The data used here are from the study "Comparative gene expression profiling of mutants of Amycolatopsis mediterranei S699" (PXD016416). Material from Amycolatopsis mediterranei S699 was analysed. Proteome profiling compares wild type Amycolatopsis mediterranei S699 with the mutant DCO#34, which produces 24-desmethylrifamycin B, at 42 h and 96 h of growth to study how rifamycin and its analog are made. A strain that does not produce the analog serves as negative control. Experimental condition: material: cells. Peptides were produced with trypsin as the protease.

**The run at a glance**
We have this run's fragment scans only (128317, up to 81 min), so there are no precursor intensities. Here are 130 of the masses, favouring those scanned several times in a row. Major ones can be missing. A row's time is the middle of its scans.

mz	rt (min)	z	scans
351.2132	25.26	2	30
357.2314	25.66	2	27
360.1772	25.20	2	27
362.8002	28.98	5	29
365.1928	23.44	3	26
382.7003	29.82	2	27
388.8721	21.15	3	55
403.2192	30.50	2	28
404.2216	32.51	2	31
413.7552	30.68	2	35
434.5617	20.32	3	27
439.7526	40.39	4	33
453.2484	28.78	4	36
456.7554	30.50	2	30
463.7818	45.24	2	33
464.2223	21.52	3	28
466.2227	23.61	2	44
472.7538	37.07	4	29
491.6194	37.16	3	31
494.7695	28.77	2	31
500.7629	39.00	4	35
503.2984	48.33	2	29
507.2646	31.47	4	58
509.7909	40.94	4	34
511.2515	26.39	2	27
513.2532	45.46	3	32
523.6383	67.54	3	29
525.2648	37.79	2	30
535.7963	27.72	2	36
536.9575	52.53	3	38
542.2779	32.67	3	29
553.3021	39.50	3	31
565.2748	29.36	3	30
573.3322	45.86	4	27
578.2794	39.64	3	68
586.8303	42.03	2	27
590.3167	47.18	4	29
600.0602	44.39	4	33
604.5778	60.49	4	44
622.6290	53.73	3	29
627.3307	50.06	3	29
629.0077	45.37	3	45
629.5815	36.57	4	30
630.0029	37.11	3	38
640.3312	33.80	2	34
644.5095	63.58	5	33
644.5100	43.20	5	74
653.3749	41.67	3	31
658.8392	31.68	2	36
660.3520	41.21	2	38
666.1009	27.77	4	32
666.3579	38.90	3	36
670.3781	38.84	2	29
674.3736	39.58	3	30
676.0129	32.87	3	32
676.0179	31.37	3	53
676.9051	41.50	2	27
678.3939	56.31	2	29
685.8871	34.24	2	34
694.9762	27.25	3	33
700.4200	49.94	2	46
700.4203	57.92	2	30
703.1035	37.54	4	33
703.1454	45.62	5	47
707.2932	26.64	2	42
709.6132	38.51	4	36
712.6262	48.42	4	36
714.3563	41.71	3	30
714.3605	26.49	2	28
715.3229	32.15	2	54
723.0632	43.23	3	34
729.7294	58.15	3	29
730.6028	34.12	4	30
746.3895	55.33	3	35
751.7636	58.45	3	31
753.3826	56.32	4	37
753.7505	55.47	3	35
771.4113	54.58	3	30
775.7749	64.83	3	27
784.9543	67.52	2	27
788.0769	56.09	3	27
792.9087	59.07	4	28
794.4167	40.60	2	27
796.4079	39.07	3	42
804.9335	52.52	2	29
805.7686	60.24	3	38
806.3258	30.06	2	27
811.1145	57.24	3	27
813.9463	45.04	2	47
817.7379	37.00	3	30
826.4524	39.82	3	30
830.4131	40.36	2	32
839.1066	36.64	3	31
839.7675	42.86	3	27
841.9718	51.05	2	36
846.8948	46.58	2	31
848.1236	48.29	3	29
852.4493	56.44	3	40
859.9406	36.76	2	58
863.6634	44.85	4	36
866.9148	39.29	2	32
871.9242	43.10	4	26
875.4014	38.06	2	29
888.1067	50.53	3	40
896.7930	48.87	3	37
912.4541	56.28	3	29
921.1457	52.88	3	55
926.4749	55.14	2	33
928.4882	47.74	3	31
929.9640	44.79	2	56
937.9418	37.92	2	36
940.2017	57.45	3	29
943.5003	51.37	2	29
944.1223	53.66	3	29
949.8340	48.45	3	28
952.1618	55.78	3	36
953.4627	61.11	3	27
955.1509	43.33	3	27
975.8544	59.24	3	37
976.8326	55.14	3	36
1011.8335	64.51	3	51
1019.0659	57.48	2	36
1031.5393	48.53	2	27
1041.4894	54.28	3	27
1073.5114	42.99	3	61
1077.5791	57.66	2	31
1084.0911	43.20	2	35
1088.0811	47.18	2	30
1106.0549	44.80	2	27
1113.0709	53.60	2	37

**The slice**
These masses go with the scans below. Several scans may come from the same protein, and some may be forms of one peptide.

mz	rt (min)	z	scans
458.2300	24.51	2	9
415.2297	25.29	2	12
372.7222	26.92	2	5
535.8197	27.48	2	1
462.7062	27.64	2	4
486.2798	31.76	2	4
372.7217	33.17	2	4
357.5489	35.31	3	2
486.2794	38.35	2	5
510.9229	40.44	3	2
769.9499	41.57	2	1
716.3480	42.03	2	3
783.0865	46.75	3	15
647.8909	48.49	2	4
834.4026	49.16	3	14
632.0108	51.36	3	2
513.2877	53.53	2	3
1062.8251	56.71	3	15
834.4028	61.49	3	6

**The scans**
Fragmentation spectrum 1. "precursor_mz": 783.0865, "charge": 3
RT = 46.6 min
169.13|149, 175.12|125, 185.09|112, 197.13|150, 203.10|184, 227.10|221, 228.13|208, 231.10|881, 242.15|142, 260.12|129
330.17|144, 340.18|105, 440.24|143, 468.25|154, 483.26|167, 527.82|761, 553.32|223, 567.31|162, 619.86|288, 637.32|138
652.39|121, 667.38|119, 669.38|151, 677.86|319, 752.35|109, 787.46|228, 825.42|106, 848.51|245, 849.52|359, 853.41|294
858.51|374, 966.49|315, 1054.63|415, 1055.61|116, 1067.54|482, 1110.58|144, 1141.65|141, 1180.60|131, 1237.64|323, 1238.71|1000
Match: INPEIQVVYVDNDPVVLAHGR [high, 90%]
Protein: S-adenosyl methyltransferase (RAM_46360, A0A9R0P7N4)
What each peak is: 175.12 -> y1; 440.24 -> y4; 553.32 -> y5; 652.39 -> y6; 848.51 -> y8; 228.13 -> b2; 567.31 -> b5

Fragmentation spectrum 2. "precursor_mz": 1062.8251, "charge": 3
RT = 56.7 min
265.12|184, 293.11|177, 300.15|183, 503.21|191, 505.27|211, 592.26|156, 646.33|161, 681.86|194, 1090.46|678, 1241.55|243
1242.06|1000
Match: EYIDALPSGSFVAISHFFDPEDEDSATAR [low, 60%]
Protein: S-adenosyl methyltransferase (RAM_46360, A0A9R0P7N4), if the peptide is right
What each peak is: 505.27 -> y5; 1090.46 -> y10; 1241.55 -> y23^2; 293.11 -> b2; 592.26 -> b5; 503.21 -> b4-H2O; 265.12 -> a2; 300.15 -> internal IDA

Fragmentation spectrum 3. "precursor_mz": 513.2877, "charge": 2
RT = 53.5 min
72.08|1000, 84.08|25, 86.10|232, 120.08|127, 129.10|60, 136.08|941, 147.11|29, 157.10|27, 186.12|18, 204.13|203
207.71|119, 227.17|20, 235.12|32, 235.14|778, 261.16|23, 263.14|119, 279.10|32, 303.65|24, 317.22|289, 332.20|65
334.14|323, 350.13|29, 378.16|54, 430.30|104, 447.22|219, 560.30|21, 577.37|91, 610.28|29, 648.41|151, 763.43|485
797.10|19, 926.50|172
Match: VYDAFLLGK [very high, 99%]
Protein: S-adenosyl methyltransferase (RAM_46360, A0A9R0P7N4)
What each peak is: 147.11 -> y1; 204.13 -> y2; 317.22 -> y3; 430.30 -> y4; 577.37 -> y5; 648.41 -> y6; 763.43 -> y7; 926.50 -> y8; 263.14 -> b2; 378.16 -> b3; 129.10 -> y1-H2O; 186.12 -> y2-H2O; 235.14 -> a2; 227.17 -> internal LL; 261.16 -> internal FL; 279.10 -> internal YD; 332.20 -> internal AFL; 334.14 -> internal DAF; 350.13 -> internal YDA; 447.22 -> internal DAFL; 72.08 -> V immonium; 84.08 -> K-NH3 immonium; 86.10 -> L/I immonium; 120.08 -> F immonium; 136.08 -> Y immonium

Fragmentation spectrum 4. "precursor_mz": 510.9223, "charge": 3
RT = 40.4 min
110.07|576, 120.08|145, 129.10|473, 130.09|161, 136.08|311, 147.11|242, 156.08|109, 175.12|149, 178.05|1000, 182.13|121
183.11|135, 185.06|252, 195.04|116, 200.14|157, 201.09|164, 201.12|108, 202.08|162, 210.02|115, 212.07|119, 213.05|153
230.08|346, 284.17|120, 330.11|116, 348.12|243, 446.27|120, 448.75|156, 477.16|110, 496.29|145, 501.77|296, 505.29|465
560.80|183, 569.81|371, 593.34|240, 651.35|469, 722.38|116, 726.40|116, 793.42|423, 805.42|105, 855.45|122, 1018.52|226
Match: DNYEIDREVLHK [very high, 99%]
Protein: S-adenosyl methyltransferase (RAM_46360, A0A9R0P7N4)
What each peak is: 147.11 -> y1; 284.17 -> y2; 448.75 -> y7^2; 505.29 -> y8^2; 569.81 -> y9^2; 651.35 -> y10^2; 230.08 -> b2; 129.10 -> y1-H2O; 130.09 -> y1-NH3; 496.29 -> y8-H2O^2; 560.80 -> y9-H2O^2; 212.07 -> b2-H2O; 213.05 -> b2-NH3; 202.08 -> a2; 110.07 -> H immonium; 136.08 -> Y immonium

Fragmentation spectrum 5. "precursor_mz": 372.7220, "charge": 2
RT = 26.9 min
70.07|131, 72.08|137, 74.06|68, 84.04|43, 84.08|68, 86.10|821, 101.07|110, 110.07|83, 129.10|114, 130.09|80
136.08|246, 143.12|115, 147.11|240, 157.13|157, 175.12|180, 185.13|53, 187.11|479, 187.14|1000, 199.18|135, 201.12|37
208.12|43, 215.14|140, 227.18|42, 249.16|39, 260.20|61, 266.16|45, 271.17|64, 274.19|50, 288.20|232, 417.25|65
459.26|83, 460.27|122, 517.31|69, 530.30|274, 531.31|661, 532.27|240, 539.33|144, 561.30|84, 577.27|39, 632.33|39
Match: TIAGGIGR [high, 90%]
Protein: S-adenosyl methyltransferase (RAM_46360, A0A9R0P7N4)
What each peak is: 175.12 -> y1; 459.26 -> y5; 530.30 -> y6; 215.14 -> b2; 74.06 -> a1; 187.14 -> a2; 86.10 -> L/I immonium

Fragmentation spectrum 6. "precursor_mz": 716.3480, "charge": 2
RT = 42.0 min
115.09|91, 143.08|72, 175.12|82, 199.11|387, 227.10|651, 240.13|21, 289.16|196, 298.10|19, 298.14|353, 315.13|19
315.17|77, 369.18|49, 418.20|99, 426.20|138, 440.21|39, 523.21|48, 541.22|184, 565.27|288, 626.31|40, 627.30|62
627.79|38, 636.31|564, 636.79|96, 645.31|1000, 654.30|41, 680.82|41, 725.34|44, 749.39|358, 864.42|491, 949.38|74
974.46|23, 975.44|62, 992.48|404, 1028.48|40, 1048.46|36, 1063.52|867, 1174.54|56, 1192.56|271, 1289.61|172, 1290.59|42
Match: AAPEAQDLAFENR [very high, 99%]
Protein: S-adenosyl methyltransferase (RAM_46360, A0A9R0P7N4)
What each peak is: 175.12 -> y1; 289.16 -> y2; 418.20 -> y3; 565.27 -> y4; 636.31 -> y5; 749.39 -> y6; 864.42 -> y7; 992.48 -> y8; 1063.52 -> y9; 1192.56 -> y10; 1289.61 -> y11; 645.31 -> y11^2; 680.82 -> y12^2; 143.08 -> b2; 240.13 -> b3; 369.18 -> b4; 440.21 -> b5; 974.46 -> y8-H2O; 975.44 -> y8-NH3; 1174.54 -> y10-H2O; 636.79 -> y11-NH3^2; 115.09 -> a2; 199.11 -> internal PE-CO; 227.10 -> internal PE; 298.14 -> internal APE; 315.13 -> internal AQD; 426.20 -> internal PEAQ; 541.22 -> internal PEAQD; 654.30 -> internal PEAQDL

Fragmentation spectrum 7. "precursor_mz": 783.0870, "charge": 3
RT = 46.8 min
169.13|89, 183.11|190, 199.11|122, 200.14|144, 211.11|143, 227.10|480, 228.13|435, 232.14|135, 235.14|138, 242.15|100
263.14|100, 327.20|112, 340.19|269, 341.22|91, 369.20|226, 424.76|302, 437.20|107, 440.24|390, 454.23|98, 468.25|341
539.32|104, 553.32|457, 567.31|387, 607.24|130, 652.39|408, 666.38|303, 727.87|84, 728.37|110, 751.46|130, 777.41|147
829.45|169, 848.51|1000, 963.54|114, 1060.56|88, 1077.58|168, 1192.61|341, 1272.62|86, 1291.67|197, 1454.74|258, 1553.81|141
Same precursor as scan 1 and at about the same time. Recurring here: that scan's b2, b5, y4, y5, y6 and y8.
Match: INPEIQVVYVDNDPVVLAHGR [very high, 98%]
Protein: S-adenosyl methyltransferase (RAM_46360, A0A9R0P7N4)
What each peak is: 232.14 -> y2; 369.20 -> y3; 440.24 -> y4; 553.32 -> y5; 652.39 -> y6; 751.46 -> y7; 848.51 -> y8; 424.76 -> y8^2; 963.54 -> y9; 1077.58 -> y10; 1192.61 -> y11; 1291.67 -> y12; 1454.74 -> y13; 727.87 -> y13^2; 1553.81 -> y14; 777.41 -> y14^2; 1060.56 -> y19^2; 228.13 -> b2; 454.23 -> b4; 567.31 -> b5; 211.11 -> b2-NH3; 437.20 -> b4-NH3; 200.14 -> a2; 539.32 -> a5; 199.11 -> internal PE-CO; 227.10 -> internal PE; 235.14 -> internal VY-CO; 242.15 -> internal IQ; 263.14 -> internal VY; 327.20 -> internal QVV; 340.19 -> internal PEI; 468.25 -> internal PEIQ; 666.38 -> internal PEIQVV; 728.37 -> y13^2 isotope

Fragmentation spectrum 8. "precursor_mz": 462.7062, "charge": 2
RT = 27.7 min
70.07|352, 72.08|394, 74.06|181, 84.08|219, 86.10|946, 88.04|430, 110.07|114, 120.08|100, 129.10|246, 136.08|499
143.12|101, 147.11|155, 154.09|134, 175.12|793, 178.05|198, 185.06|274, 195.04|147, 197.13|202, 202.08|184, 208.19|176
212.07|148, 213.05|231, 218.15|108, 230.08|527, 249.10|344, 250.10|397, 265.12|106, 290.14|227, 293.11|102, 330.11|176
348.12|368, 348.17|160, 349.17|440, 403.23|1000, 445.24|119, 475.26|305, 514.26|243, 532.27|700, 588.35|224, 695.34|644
Match: DNYEIDR [very high, 99%]
Protein: S-adenosyl methyltransferase (RAM_46360, A0A9R0P7N4)
What each peak is: 175.12 -> y1; 290.14 -> y2; 403.23 -> y3; 532.27 -> y4; 695.34 -> y5; 230.08 -> b2; 514.26 -> y4-H2O; 212.07 -> b2-H2O; 213.05 -> b2-NH3; 88.04 -> a1; 202.08 -> a2; 265.12 -> internal YE-CO; 293.11 -> internal YE; 86.10 -> L/I immonium; 136.08 -> Y immonium

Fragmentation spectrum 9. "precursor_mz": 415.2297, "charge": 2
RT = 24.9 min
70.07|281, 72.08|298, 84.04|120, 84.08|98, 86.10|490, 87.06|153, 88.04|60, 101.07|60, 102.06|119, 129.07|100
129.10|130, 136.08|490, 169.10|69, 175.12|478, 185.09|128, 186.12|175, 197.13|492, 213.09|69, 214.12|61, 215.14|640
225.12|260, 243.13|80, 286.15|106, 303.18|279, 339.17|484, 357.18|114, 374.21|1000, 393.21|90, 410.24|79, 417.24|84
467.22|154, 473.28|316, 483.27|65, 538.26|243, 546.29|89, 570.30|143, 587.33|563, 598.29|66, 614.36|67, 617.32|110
Match: ELNVAQR [very high, 99%]
Protein: S-adenosyl methyltransferase (RAM_46360, A0A9R0P7N4)
What each peak is: 175.12 -> y1; 303.18 -> y2; 374.21 -> y3; 473.28 -> y4; 587.33 -> y5; 243.13 -> b2; 286.15 -> y2-NH3; 357.18 -> y3-NH3; 570.30 -> y5-NH3; 225.12 -> b2-H2O; 339.17 -> b3-H2O; 102.06 -> a1; 215.14 -> a2; 186.12 -> internal NV-CO; 214.12 -> internal NV; 72.08 -> V immonium; 84.04 -> E-H2O immonium; 86.10 -> L/I immonium; 87.06 -> N immonium; 101.07 -> Q immonium

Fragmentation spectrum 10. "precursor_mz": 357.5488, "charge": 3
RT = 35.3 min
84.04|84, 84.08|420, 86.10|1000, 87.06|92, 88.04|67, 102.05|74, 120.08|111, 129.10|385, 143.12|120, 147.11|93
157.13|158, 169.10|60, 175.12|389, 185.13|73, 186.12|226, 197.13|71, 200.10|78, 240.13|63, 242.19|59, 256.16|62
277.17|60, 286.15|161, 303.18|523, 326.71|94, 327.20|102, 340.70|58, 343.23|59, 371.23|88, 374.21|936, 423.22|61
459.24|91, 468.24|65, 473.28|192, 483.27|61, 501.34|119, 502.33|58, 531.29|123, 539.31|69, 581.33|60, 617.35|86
Relative to scan 9, this peptide measures about 241.18 Da heavier. Shared peaks include that scan's y1, y2, y3 and y4.
Match: LKELNVAQR [very high, 98%]
Protein: S-adenosyl methyltransferase (RAM_46360, A0A9R0P7N4)
What each peak is: 175.12 -> y1; 303.18 -> y2; 374.21 -> y3; 473.28 -> y4; 242.19 -> b2; 371.23 -> b3; 286.15 -> y2-NH3; 581.33 -> b5-NH3; 340.70 -> b6-NH3^2; 343.23 -> a3; 200.10 -> internal AQ; 327.20 -> internal LNV; 84.04 -> E-H2O immonium; 84.08 -> K-NH3 immonium; 86.10 -> L/I immonium; 87.06 -> N immonium; 102.05 -> E immonium

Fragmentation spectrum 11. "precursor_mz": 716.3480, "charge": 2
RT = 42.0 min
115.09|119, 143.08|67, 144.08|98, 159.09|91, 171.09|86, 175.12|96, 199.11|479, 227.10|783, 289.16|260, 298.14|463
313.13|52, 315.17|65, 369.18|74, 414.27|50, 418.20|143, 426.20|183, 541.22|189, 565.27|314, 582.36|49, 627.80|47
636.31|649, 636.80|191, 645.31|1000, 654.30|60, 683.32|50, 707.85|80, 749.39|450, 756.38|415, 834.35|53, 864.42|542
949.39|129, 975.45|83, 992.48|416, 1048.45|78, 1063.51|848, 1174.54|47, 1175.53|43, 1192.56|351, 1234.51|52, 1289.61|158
Same precursor as scan 6 and at about the same time. The peaks in common include scan 6's y5, y6, y7, y8, y9, y10, y11 and y11^2.
Match: AAPEAQDLAFENR [very high, 99%]
Protein: S-adenosyl methyltransferase (RAM_46360, A0A9R0P7N4)
What each peak is: 175.12 -> y1; 289.16 -> y2; 418.20 -> y3; 565.27 -> y4; 636.31 -> y5; 749.39 -> y6; 864.42 -> y7; 992.48 -> y8; 1063.51 -> y9; 1192.56 -> y10; 1289.61 -> y11; 645.31 -> y11^2; 143.08 -> b2; 369.18 -> b4; 975.45 -> y8-NH3; 1174.54 -> y10-H2O; 1175.53 -> y10-NH3; 636.80 -> y11-NH3^2; 115.09 -> a2; 199.11 -> internal PE-CO; 227.10 -> internal PE; 298.14 -> internal APE; 426.20 -> internal PEAQ; 541.22 -> internal PEAQD; 654.30 -> internal PEAQDL

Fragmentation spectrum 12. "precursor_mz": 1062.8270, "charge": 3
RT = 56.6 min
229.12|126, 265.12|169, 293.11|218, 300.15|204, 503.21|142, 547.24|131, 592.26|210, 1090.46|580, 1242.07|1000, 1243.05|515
Match: EYIDALPSGSFVAISHFFDPEDEDSATAR [low, 60%]
Protein: S-adenosyl methyltransferase (RAM_46360, A0A9R0P7N4), if the peptide is right
What each peak is: 1090.46 -> y10; 293.11 -> b2; 592.26 -> b5; 503.21 -> b4-H2O; 265.12 -> a2; 229.12 -> internal ID

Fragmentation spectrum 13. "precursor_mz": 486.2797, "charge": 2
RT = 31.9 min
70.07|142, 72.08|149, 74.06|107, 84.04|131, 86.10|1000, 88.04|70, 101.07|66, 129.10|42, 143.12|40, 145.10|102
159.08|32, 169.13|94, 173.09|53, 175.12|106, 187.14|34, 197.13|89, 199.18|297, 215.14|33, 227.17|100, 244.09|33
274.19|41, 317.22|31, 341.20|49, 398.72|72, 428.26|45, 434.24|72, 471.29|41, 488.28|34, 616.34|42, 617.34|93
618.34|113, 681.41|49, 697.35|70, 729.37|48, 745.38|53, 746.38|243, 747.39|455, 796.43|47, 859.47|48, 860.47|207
Match: ILENEVVR [very high, 98%]
Protein: S-adenosyl methyltransferase (RAM_46360, A0A9R0P7N4)
What each peak is: 175.12 -> y1; 274.19 -> y2; 616.34 -> y5; 745.38 -> y6; 227.17 -> b2; 199.18 -> a2; 72.08 -> V immonium; 84.04 -> E-H2O immonium; 86.10 -> L/I immonium

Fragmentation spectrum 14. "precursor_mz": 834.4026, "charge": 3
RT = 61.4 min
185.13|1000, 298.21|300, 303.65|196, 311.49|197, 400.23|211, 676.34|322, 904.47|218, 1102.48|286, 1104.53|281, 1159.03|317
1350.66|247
Match: ALLEENENTHFVAEDIFEPQR [high, 90%]
Protein: S-adenosyl methyltransferase (RAM_46360, A0A9R0P7N4)
What each peak is: 400.23 -> y3; 676.34 -> y5; 1104.53 -> y9; 1350.66 -> y11; 1102.48 -> y18^2; 1159.03 -> y19^2; 185.13 -> b2; 298.21 -> b3

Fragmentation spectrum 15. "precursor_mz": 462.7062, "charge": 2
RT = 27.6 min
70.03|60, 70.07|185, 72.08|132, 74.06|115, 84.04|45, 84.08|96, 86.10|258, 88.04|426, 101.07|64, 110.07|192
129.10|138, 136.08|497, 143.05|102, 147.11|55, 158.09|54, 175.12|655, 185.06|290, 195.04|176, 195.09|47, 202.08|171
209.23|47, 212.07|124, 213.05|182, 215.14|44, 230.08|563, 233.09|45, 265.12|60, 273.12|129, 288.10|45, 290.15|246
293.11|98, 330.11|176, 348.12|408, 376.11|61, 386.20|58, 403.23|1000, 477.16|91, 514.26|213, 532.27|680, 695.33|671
Same precursor as scan 8 and at about the same time. Shared peaks include scan 8's b2, y1, y2, y3, y4 and y5.
Match: DNYEIDR [very high, 99%]
Protein: S-adenosyl methyltransferase (RAM_46360, A0A9R0P7N4)
What each peak is: 175.12 -> y1; 290.15 -> y2; 403.23 -> y3; 532.27 -> y4; 695.33 -> y5; 230.08 -> b2; 158.09 -> y1-NH3; 273.12 -> y2-NH3; 386.20 -> y3-NH3; 514.26 -> y4-H2O; 212.07 -> b2-H2O; 213.05 -> b2-NH3; 376.11 -> b3-NH3; 88.04 -> a1; 202.08 -> a2; 265.12 -> internal YE-CO; 293.11 -> internal YE; 84.04 -> E-H2O immonium; 86.10 -> L/I immonium; 136.08 -> Y immonium

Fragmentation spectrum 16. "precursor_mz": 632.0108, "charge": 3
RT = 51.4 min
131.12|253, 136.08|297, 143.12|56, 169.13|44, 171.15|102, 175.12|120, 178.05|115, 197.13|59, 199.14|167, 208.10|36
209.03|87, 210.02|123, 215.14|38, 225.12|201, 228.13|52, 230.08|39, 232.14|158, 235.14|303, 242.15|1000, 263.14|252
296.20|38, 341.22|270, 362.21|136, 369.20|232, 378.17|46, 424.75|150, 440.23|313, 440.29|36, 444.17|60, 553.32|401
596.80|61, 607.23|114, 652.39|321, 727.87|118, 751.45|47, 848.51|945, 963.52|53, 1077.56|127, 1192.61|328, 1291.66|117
Compared with scan 1, this peptide measures about 453.23 Da lighter. Shared peaks include scan 1's y1, y4, y5, y6 and y8.
Match: IQVVYVDNDPVVLAHGR [very high, 99%]
Protein: S-adenosyl methyltransferase (RAM_46360, A0A9R0P7N4)
What each peak is: 175.12 -> y1; 232.14 -> y2; 369.20 -> y3; 440.23 -> y4; 553.32 -> y5; 652.39 -> y6; 751.45 -> y7; 848.51 -> y8; 424.75 -> y8^2; 963.52 -> y9; 1077.56 -> y10; 1192.61 -> y11; 596.80 -> y11^2; 1291.66 -> y12; 727.87 -> y13^2; 242.15 -> b2; 341.22 -> b3; 440.29 -> b4; 225.12 -> b2-NH3; 169.13 -> internal PV-CO; 171.15 -> internal VV-CO; 197.13 -> internal PV; 199.14 -> internal VV; 228.13 -> internal QV; 230.08 -> internal DN; 235.14 -> internal VY-CO; 263.14 -> internal VY; 296.20 -> internal PVV; 362.21 -> internal VVY; 378.17 -> internal YVD; 444.17 -> internal VDND; 136.08 -> Y immonium

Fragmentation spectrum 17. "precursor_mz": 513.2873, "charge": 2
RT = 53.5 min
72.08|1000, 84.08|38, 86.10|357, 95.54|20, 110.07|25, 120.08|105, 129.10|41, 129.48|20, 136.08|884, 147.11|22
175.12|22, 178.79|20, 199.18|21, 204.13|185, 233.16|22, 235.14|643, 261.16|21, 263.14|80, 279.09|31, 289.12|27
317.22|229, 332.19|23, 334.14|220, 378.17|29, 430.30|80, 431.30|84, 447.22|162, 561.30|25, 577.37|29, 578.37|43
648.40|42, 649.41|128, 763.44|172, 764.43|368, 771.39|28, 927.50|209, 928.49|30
Same precursor as scan 3 and at about the same time. The peaks in common include scan 3's b3, y1, y2, y3, y4, y5, y6 and y7.
Match: VYDAFLLGK [very high, 99%]
Protein: S-adenosyl methyltransferase (RAM_46360, A0A9R0P7N4)
What each peak is: 147.11 -> y1; 204.13 -> y2; 317.22 -> y3; 430.30 -> y4; 577.37 -> y5; 648.40 -> y6; 763.44 -> y7; 263.14 -> b2; 378.17 -> b3; 129.10 -> y1-H2O; 235.14 -> a2; 233.16 -> internal FL-CO; 261.16 -> internal FL; 279.09 -> internal YD; 332.19 -> internal AFL; 334.14 -> internal DAF; 447.22 -> internal DAFL; 72.08 -> V immonium; 84.08 -> K-NH3 immonium; 86.10 -> L/I immonium; 120.08 -> F immonium; 136.08 -> Y immonium

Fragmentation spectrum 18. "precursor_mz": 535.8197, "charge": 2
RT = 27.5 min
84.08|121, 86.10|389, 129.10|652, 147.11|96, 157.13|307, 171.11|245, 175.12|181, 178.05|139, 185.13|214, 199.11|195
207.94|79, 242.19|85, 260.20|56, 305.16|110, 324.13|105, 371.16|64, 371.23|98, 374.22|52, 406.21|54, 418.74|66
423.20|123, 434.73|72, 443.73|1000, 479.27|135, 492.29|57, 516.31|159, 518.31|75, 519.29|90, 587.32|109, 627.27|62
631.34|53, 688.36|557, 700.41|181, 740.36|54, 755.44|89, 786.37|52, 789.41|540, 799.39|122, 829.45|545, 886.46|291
The same neutral mass as scan 10, at another charge, but 8 min earlier. The peaks in common include that scan's b2, b3, y1 and y3.
Match: LKELNVAQR [very high, 99%]
Protein: S-adenosyl methyltransferase (RAM_46360, A0A9R0P7N4)
What each peak is: 175.12 -> y1; 374.22 -> y3; 587.32 -> y5; 700.41 -> y6; 829.45 -> y7; 479.27 -> y8^2; 242.19 -> b2; 371.23 -> b3; 84.08 -> K-NH3 immonium; 86.10 -> L/I immonium
Likely interfering peptide: LAPTGDGAQIK (2+, m/z 535.80): 147.11 -> y1; 185.13 -> b2; 260.20 -> y2; 516.31 -> y5; 631.34 -> y6; 688.36 -> y7; 789.41 -> y8; 886.46 -> y9

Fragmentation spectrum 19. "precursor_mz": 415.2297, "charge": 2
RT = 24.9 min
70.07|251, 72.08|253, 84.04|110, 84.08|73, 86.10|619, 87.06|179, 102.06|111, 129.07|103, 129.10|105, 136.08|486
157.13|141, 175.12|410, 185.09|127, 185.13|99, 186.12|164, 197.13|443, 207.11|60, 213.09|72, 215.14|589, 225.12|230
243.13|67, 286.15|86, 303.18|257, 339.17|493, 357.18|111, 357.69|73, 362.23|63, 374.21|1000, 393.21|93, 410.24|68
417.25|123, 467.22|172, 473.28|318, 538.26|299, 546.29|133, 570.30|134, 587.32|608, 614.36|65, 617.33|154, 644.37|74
Same precursor as scan 9 and at about the same time. The peaks in common include that scan's b2, y1, y2, y3, y4 and y5.
Match: ELNVAQR [very high, 99%]
Protein: S-adenosyl methyltransferase (RAM_46360, A0A9R0P7N4)
What each peak is: 175.12 -> y1; 303.18 -> y2; 374.21 -> y3; 473.28 -> y4; 587.32 -> y5; 243.13 -> b2; 286.15 -> y2-NH3; 357.18 -> y3-NH3; 570.30 -> y5-NH3; 225.12 -> b2-H2O; 339.17 -> b3-H2O; 102.06 -> a1; 215.14 -> a2; 72.08 -> V immonium; 84.04 -> E-H2O immonium; 86.10 -> L/I immonium; 87.06 -> N immonium

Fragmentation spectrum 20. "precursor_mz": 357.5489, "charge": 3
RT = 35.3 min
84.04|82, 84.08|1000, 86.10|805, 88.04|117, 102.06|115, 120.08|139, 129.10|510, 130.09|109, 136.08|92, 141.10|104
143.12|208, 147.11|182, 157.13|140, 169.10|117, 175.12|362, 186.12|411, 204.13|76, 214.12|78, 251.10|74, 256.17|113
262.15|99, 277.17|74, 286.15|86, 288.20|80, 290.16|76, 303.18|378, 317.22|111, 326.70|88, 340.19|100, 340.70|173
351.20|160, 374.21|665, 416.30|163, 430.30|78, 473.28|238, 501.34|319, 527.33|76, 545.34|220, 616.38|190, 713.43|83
Same precursor as scan 10 and at about the same time. The peaks in common include that scan's y1, y2, y3 and y4.
Match: LKELNVAQR [very high, 98%]
Protein: S-adenosyl methyltransferase (RAM_46360, A0A9R0P7N4)
What each peak is: 175.12 -> y1; 303.18 -> y2; 374.21 -> y3; 473.28 -> y4; 286.15 -> y2-NH3; 340.70 -> b6-NH3^2; 84.04 -> E-H2O immonium; 84.08 -> K-NH3 immonium; 86.10 -> L/I immonium; 102.06 -> E immonium

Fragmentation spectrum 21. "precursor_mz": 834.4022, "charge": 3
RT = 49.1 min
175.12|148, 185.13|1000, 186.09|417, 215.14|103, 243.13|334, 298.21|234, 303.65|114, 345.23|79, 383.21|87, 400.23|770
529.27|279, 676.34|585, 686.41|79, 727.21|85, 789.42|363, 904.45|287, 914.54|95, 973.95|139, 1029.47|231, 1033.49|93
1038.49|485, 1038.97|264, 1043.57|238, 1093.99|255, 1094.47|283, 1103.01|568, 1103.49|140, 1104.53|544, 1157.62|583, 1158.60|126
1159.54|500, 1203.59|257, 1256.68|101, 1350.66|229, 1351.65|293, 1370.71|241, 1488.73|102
Same precursor as scan 14, but 12 min earlier. The peaks in common include that scan's b2, b3, y3, y5, y9 and y11.
Match: ALLEENENTHFVAEDIFEPQR [very high, 99%]
Protein: S-adenosyl methyltransferase (RAM_46360, A0A9R0P7N4)
What each peak is: 175.12 -> y1; 400.23 -> y3; 529.27 -> y4; 676.34 -> y5; 789.42 -> y6; 904.45 -> y7; 1033.49 -> y8; 1104.53 -> y9; 1203.59 -> y10; 1350.66 -> y11; 185.13 -> b2; 298.21 -> b3; 383.21 -> y3-NH3; 1029.47 -> y17-NH3^2; 1093.99 -> y18-NH3^2; 215.14 -> internal LE-CO; 243.13 -> internal LE
Likely interfering peptide: GQINVNEEVEIVGIR (2+, m/z 834.95): 186.09 -> b2; 345.23 -> y3; 1043.57 -> y9; 1157.62 -> y10; 1256.68 -> y11

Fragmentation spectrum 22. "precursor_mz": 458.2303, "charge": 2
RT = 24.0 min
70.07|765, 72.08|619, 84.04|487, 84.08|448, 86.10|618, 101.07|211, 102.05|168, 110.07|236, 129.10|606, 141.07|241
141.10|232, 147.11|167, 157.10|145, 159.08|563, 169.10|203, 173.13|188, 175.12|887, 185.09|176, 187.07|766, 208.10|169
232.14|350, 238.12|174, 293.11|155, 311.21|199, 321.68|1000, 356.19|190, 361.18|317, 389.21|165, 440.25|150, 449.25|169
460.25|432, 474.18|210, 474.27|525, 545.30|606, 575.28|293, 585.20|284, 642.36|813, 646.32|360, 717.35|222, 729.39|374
Match: GESPAIEGR [very high, 99%]
Protein: Enoyl-CoA hydratase (RAM_36825, A0A9R0UCA2)
What each peak is: 175.12 -> y1; 232.14 -> y2; 361.18 -> y3; 474.27 -> y4; 545.30 -> y5; 642.36 -> y6; 321.68 -> y6^2; 729.39 -> y7; 187.07 -> b2; 356.19 -> y7-H2O^2; 159.08 -> a2; 141.10 -> internal PA-CO; 157.10 -> internal SP-CO; 169.10 -> internal PA; 185.09 -> internal SP; 70.07 -> P immonium; 84.04 -> E-H2O immonium; 86.10 -> L/I immonium; 102.05 -> E immonium

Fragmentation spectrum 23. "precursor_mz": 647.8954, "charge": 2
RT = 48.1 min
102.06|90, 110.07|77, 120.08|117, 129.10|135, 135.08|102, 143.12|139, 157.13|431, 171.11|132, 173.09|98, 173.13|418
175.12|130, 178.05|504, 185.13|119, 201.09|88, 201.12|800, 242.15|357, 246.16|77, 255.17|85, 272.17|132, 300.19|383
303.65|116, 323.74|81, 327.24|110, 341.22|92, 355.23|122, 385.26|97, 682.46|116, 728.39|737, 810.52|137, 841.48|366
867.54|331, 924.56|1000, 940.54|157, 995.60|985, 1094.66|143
Match: SLVAGGGAALLLPR [very high, 99%]
Protein: Enoyl-CoA hydratase (RAM_36825, A0A9R0UCA2)
What each peak is: 175.12 -> y1; 272.17 -> y2; 385.26 -> y3; 682.46 -> y6; 810.52 -> y8; 867.54 -> y9; 924.56 -> y10; 995.60 -> y11; 1094.66 -> y12; 201.12 -> b2; 300.19 -> b3; 173.13 -> a2; 143.12 -> internal VA-CO; 157.13 -> internal AL-CO; 171.11 -> internal VA; 185.13 -> internal AL; 341.22 -> internal LVAG

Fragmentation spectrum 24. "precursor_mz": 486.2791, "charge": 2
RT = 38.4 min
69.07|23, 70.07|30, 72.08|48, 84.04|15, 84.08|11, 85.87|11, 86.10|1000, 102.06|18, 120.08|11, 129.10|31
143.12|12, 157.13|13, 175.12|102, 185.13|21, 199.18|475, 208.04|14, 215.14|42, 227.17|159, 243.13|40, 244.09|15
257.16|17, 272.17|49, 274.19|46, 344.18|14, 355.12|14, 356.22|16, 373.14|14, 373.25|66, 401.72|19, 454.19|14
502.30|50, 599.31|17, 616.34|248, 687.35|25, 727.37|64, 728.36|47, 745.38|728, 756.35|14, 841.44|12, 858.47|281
Same precursor as scan 13, but 6 min later. The peaks in common include scan 13's b2, y1, y2, y5 and y6.
Match: ILENEVVR [very high, 99%]
Protein: S-adenosyl methyltransferase (RAM_46360, A0A9R0P7N4)
What each peak is: 175.12 -> y1; 274.19 -> y2; 373.25 -> y3; 502.30 -> y4; 616.34 -> y5; 745.38 -> y6; 858.47 -> y7; 227.17 -> b2; 356.22 -> b3; 257.16 -> y2-NH3; 727.37 -> y6-H2O; 728.36 -> y6-NH3; 841.44 -> y7-NH3; 199.18 -> a2; 215.14 -> internal LE-CO; 243.13 -> internal LE; 244.09 -> internal EN; 355.12 -> internal ENE-H2O; 373.14 -> internal ENE; 72.08 -> V immonium; 84.04 -> E-H2O immonium; 86.10 -> L/I immonium; 102.06 -> E immonium

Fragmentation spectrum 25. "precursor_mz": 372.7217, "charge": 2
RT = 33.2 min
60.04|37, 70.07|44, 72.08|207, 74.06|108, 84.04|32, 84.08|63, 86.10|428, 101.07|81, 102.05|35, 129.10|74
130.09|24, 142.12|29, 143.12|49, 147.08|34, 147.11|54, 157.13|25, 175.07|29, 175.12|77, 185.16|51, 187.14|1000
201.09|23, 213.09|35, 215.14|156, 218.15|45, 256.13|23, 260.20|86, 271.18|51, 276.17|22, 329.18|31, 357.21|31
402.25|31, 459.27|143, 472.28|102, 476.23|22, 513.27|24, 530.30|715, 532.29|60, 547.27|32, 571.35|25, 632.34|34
Same precursor as scan 5, but 6 min later. Shared peaks include scan 5's b2, y1, y5 and y6.
Match: TIAGGIGR [very high, 99%]
Protein: S-adenosyl methyltransferase (RAM_46360, A0A9R0P7N4)
What each peak is: 175.12 -> y1; 402.25 -> y4; 459.27 -> y5; 530.30 -> y6; 215.14 -> b2; 513.27 -> y6-NH3; 74.06 -> a1; 187.14 -> a2; 86.10 -> L/I immonium
Likely interfering peptide: DKILTAEEAK (3+, m/z 373.21): 147.11 -> y1; 218.15 -> y2; 357.21 -> b3; 476.23 -> y4; 547.27 -> y5; 571.35 -> b5

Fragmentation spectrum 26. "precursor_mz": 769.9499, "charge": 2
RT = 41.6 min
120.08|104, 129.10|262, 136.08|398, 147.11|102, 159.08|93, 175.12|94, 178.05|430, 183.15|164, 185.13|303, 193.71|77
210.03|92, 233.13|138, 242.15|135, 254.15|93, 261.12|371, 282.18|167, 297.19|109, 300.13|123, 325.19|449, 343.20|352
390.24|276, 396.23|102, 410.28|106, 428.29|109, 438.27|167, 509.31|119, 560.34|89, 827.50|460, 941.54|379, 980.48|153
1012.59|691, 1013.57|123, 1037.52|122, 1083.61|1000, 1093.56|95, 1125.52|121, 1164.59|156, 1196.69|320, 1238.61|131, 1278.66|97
Match: LAGTIAANGPLAVAATK [very high, 99%]
Protein: Enoyl-CoA hydratase (RAM_36825, A0A9R0UCA2)
What each peak is: 147.11 -> y1; 390.24 -> y4; 560.34 -> y6; 827.50 -> y9; 941.54 -> y10; 1012.59 -> y11; 1083.61 -> y12; 1196.69 -> y13; 185.13 -> b2; 242.15 -> b3; 343.20 -> b4; 129.10 -> y1-H2O; 325.19 -> b4-H2O; 438.27 -> b5-H2O; 509.31 -> b6-H2O; 159.08 -> internal GT; 282.18 -> internal PLA

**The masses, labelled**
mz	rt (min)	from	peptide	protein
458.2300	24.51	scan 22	GESPAIEGR	Enoyl-CoA hydratase (A0A9R0UCA2)
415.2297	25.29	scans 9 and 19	ELNVAQR	S-adenosyl methyltransferase (A0A9R0P7N4)
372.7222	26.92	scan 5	TIAGGIGR	S-adenosyl methyltransferase (A0A9R0P7N4)
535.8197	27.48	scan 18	LKELNVAQR	S-adenosyl methyltransferase (A0A9R0P7N4)
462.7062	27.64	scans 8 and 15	DNYEIDR	S-adenosyl methyltransferase (A0A9R0P7N4)
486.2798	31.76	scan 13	ILENEVVR	S-adenosyl methyltransferase (A0A9R0P7N4)
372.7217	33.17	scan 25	TIAGGIGR	S-adenosyl methyltransferase (A0A9R0P7N4)
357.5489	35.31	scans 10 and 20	LKELNVAQR	S-adenosyl methyltransferase (A0A9R0P7N4)
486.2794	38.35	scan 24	ILENEVVR	S-adenosyl methyltransferase (A0A9R0P7N4)
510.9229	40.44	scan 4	DNYEIDREVLHK	S-adenosyl methyltransferase (A0A9R0P7N4)
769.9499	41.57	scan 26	LAGTIAANGPLAVAATK	Enoyl-CoA hydratase (A0A9R0UCA2)
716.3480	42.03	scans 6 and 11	AAPEAQDLAFENR	S-adenosyl methyltransferase (A0A9R0P7N4)
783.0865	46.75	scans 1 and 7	INPEIQVVYVDNDPVVLAHGR	S-adenosyl methyltransferase (A0A9R0P7N4)
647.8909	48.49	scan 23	SLVAGGGAALLLPR	Enoyl-CoA hydratase (A0A9R0UCA2)
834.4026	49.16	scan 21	ALLEENENTHFVAEDIFEPQR	S-adenosyl methyltransferase (A0A9R0P7N4)
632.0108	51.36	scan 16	IQVVYVDNDPVVLAHGR	S-adenosyl methyltransferase (A0A9R0P7N4)
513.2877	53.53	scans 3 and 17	VYDAFLLGK	S-adenosyl methyltransferase (A0A9R0P7N4)
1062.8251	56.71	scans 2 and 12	EYIDALPSGSFVAISHFFDPEDEDSATAR (uncertain)	S-adenosyl methyltransferase (A0A9R0P7N4), if the peptide is right
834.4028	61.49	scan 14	ALLEENENTHFVAEDIFEPQR	S-adenosyl methyltransferase (A0A9R0P7N4)

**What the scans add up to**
- Scans 1, 3, 4, 5, 6, 7, 8, 9, 10, 11, 13, 14, 15, 16, 17, 18, 19, 20, 21, 24 and 25: 11 peptides of S-adenosyl methyltransferase (RAM_46360, A0A9R0P7N4). These scans cover residues 13-33, 37-49, 88-137 and 247-263 of its 265 residues. Scans 2 and 12 may belong here too.
- Scans 22, 23 and 26: 3 peptides of Enoyl-CoA hydratase (RAM_36825, A0A9R0UCA2). These scans cover residues 72-80, 132-145 and 189-205 of its 254 residues.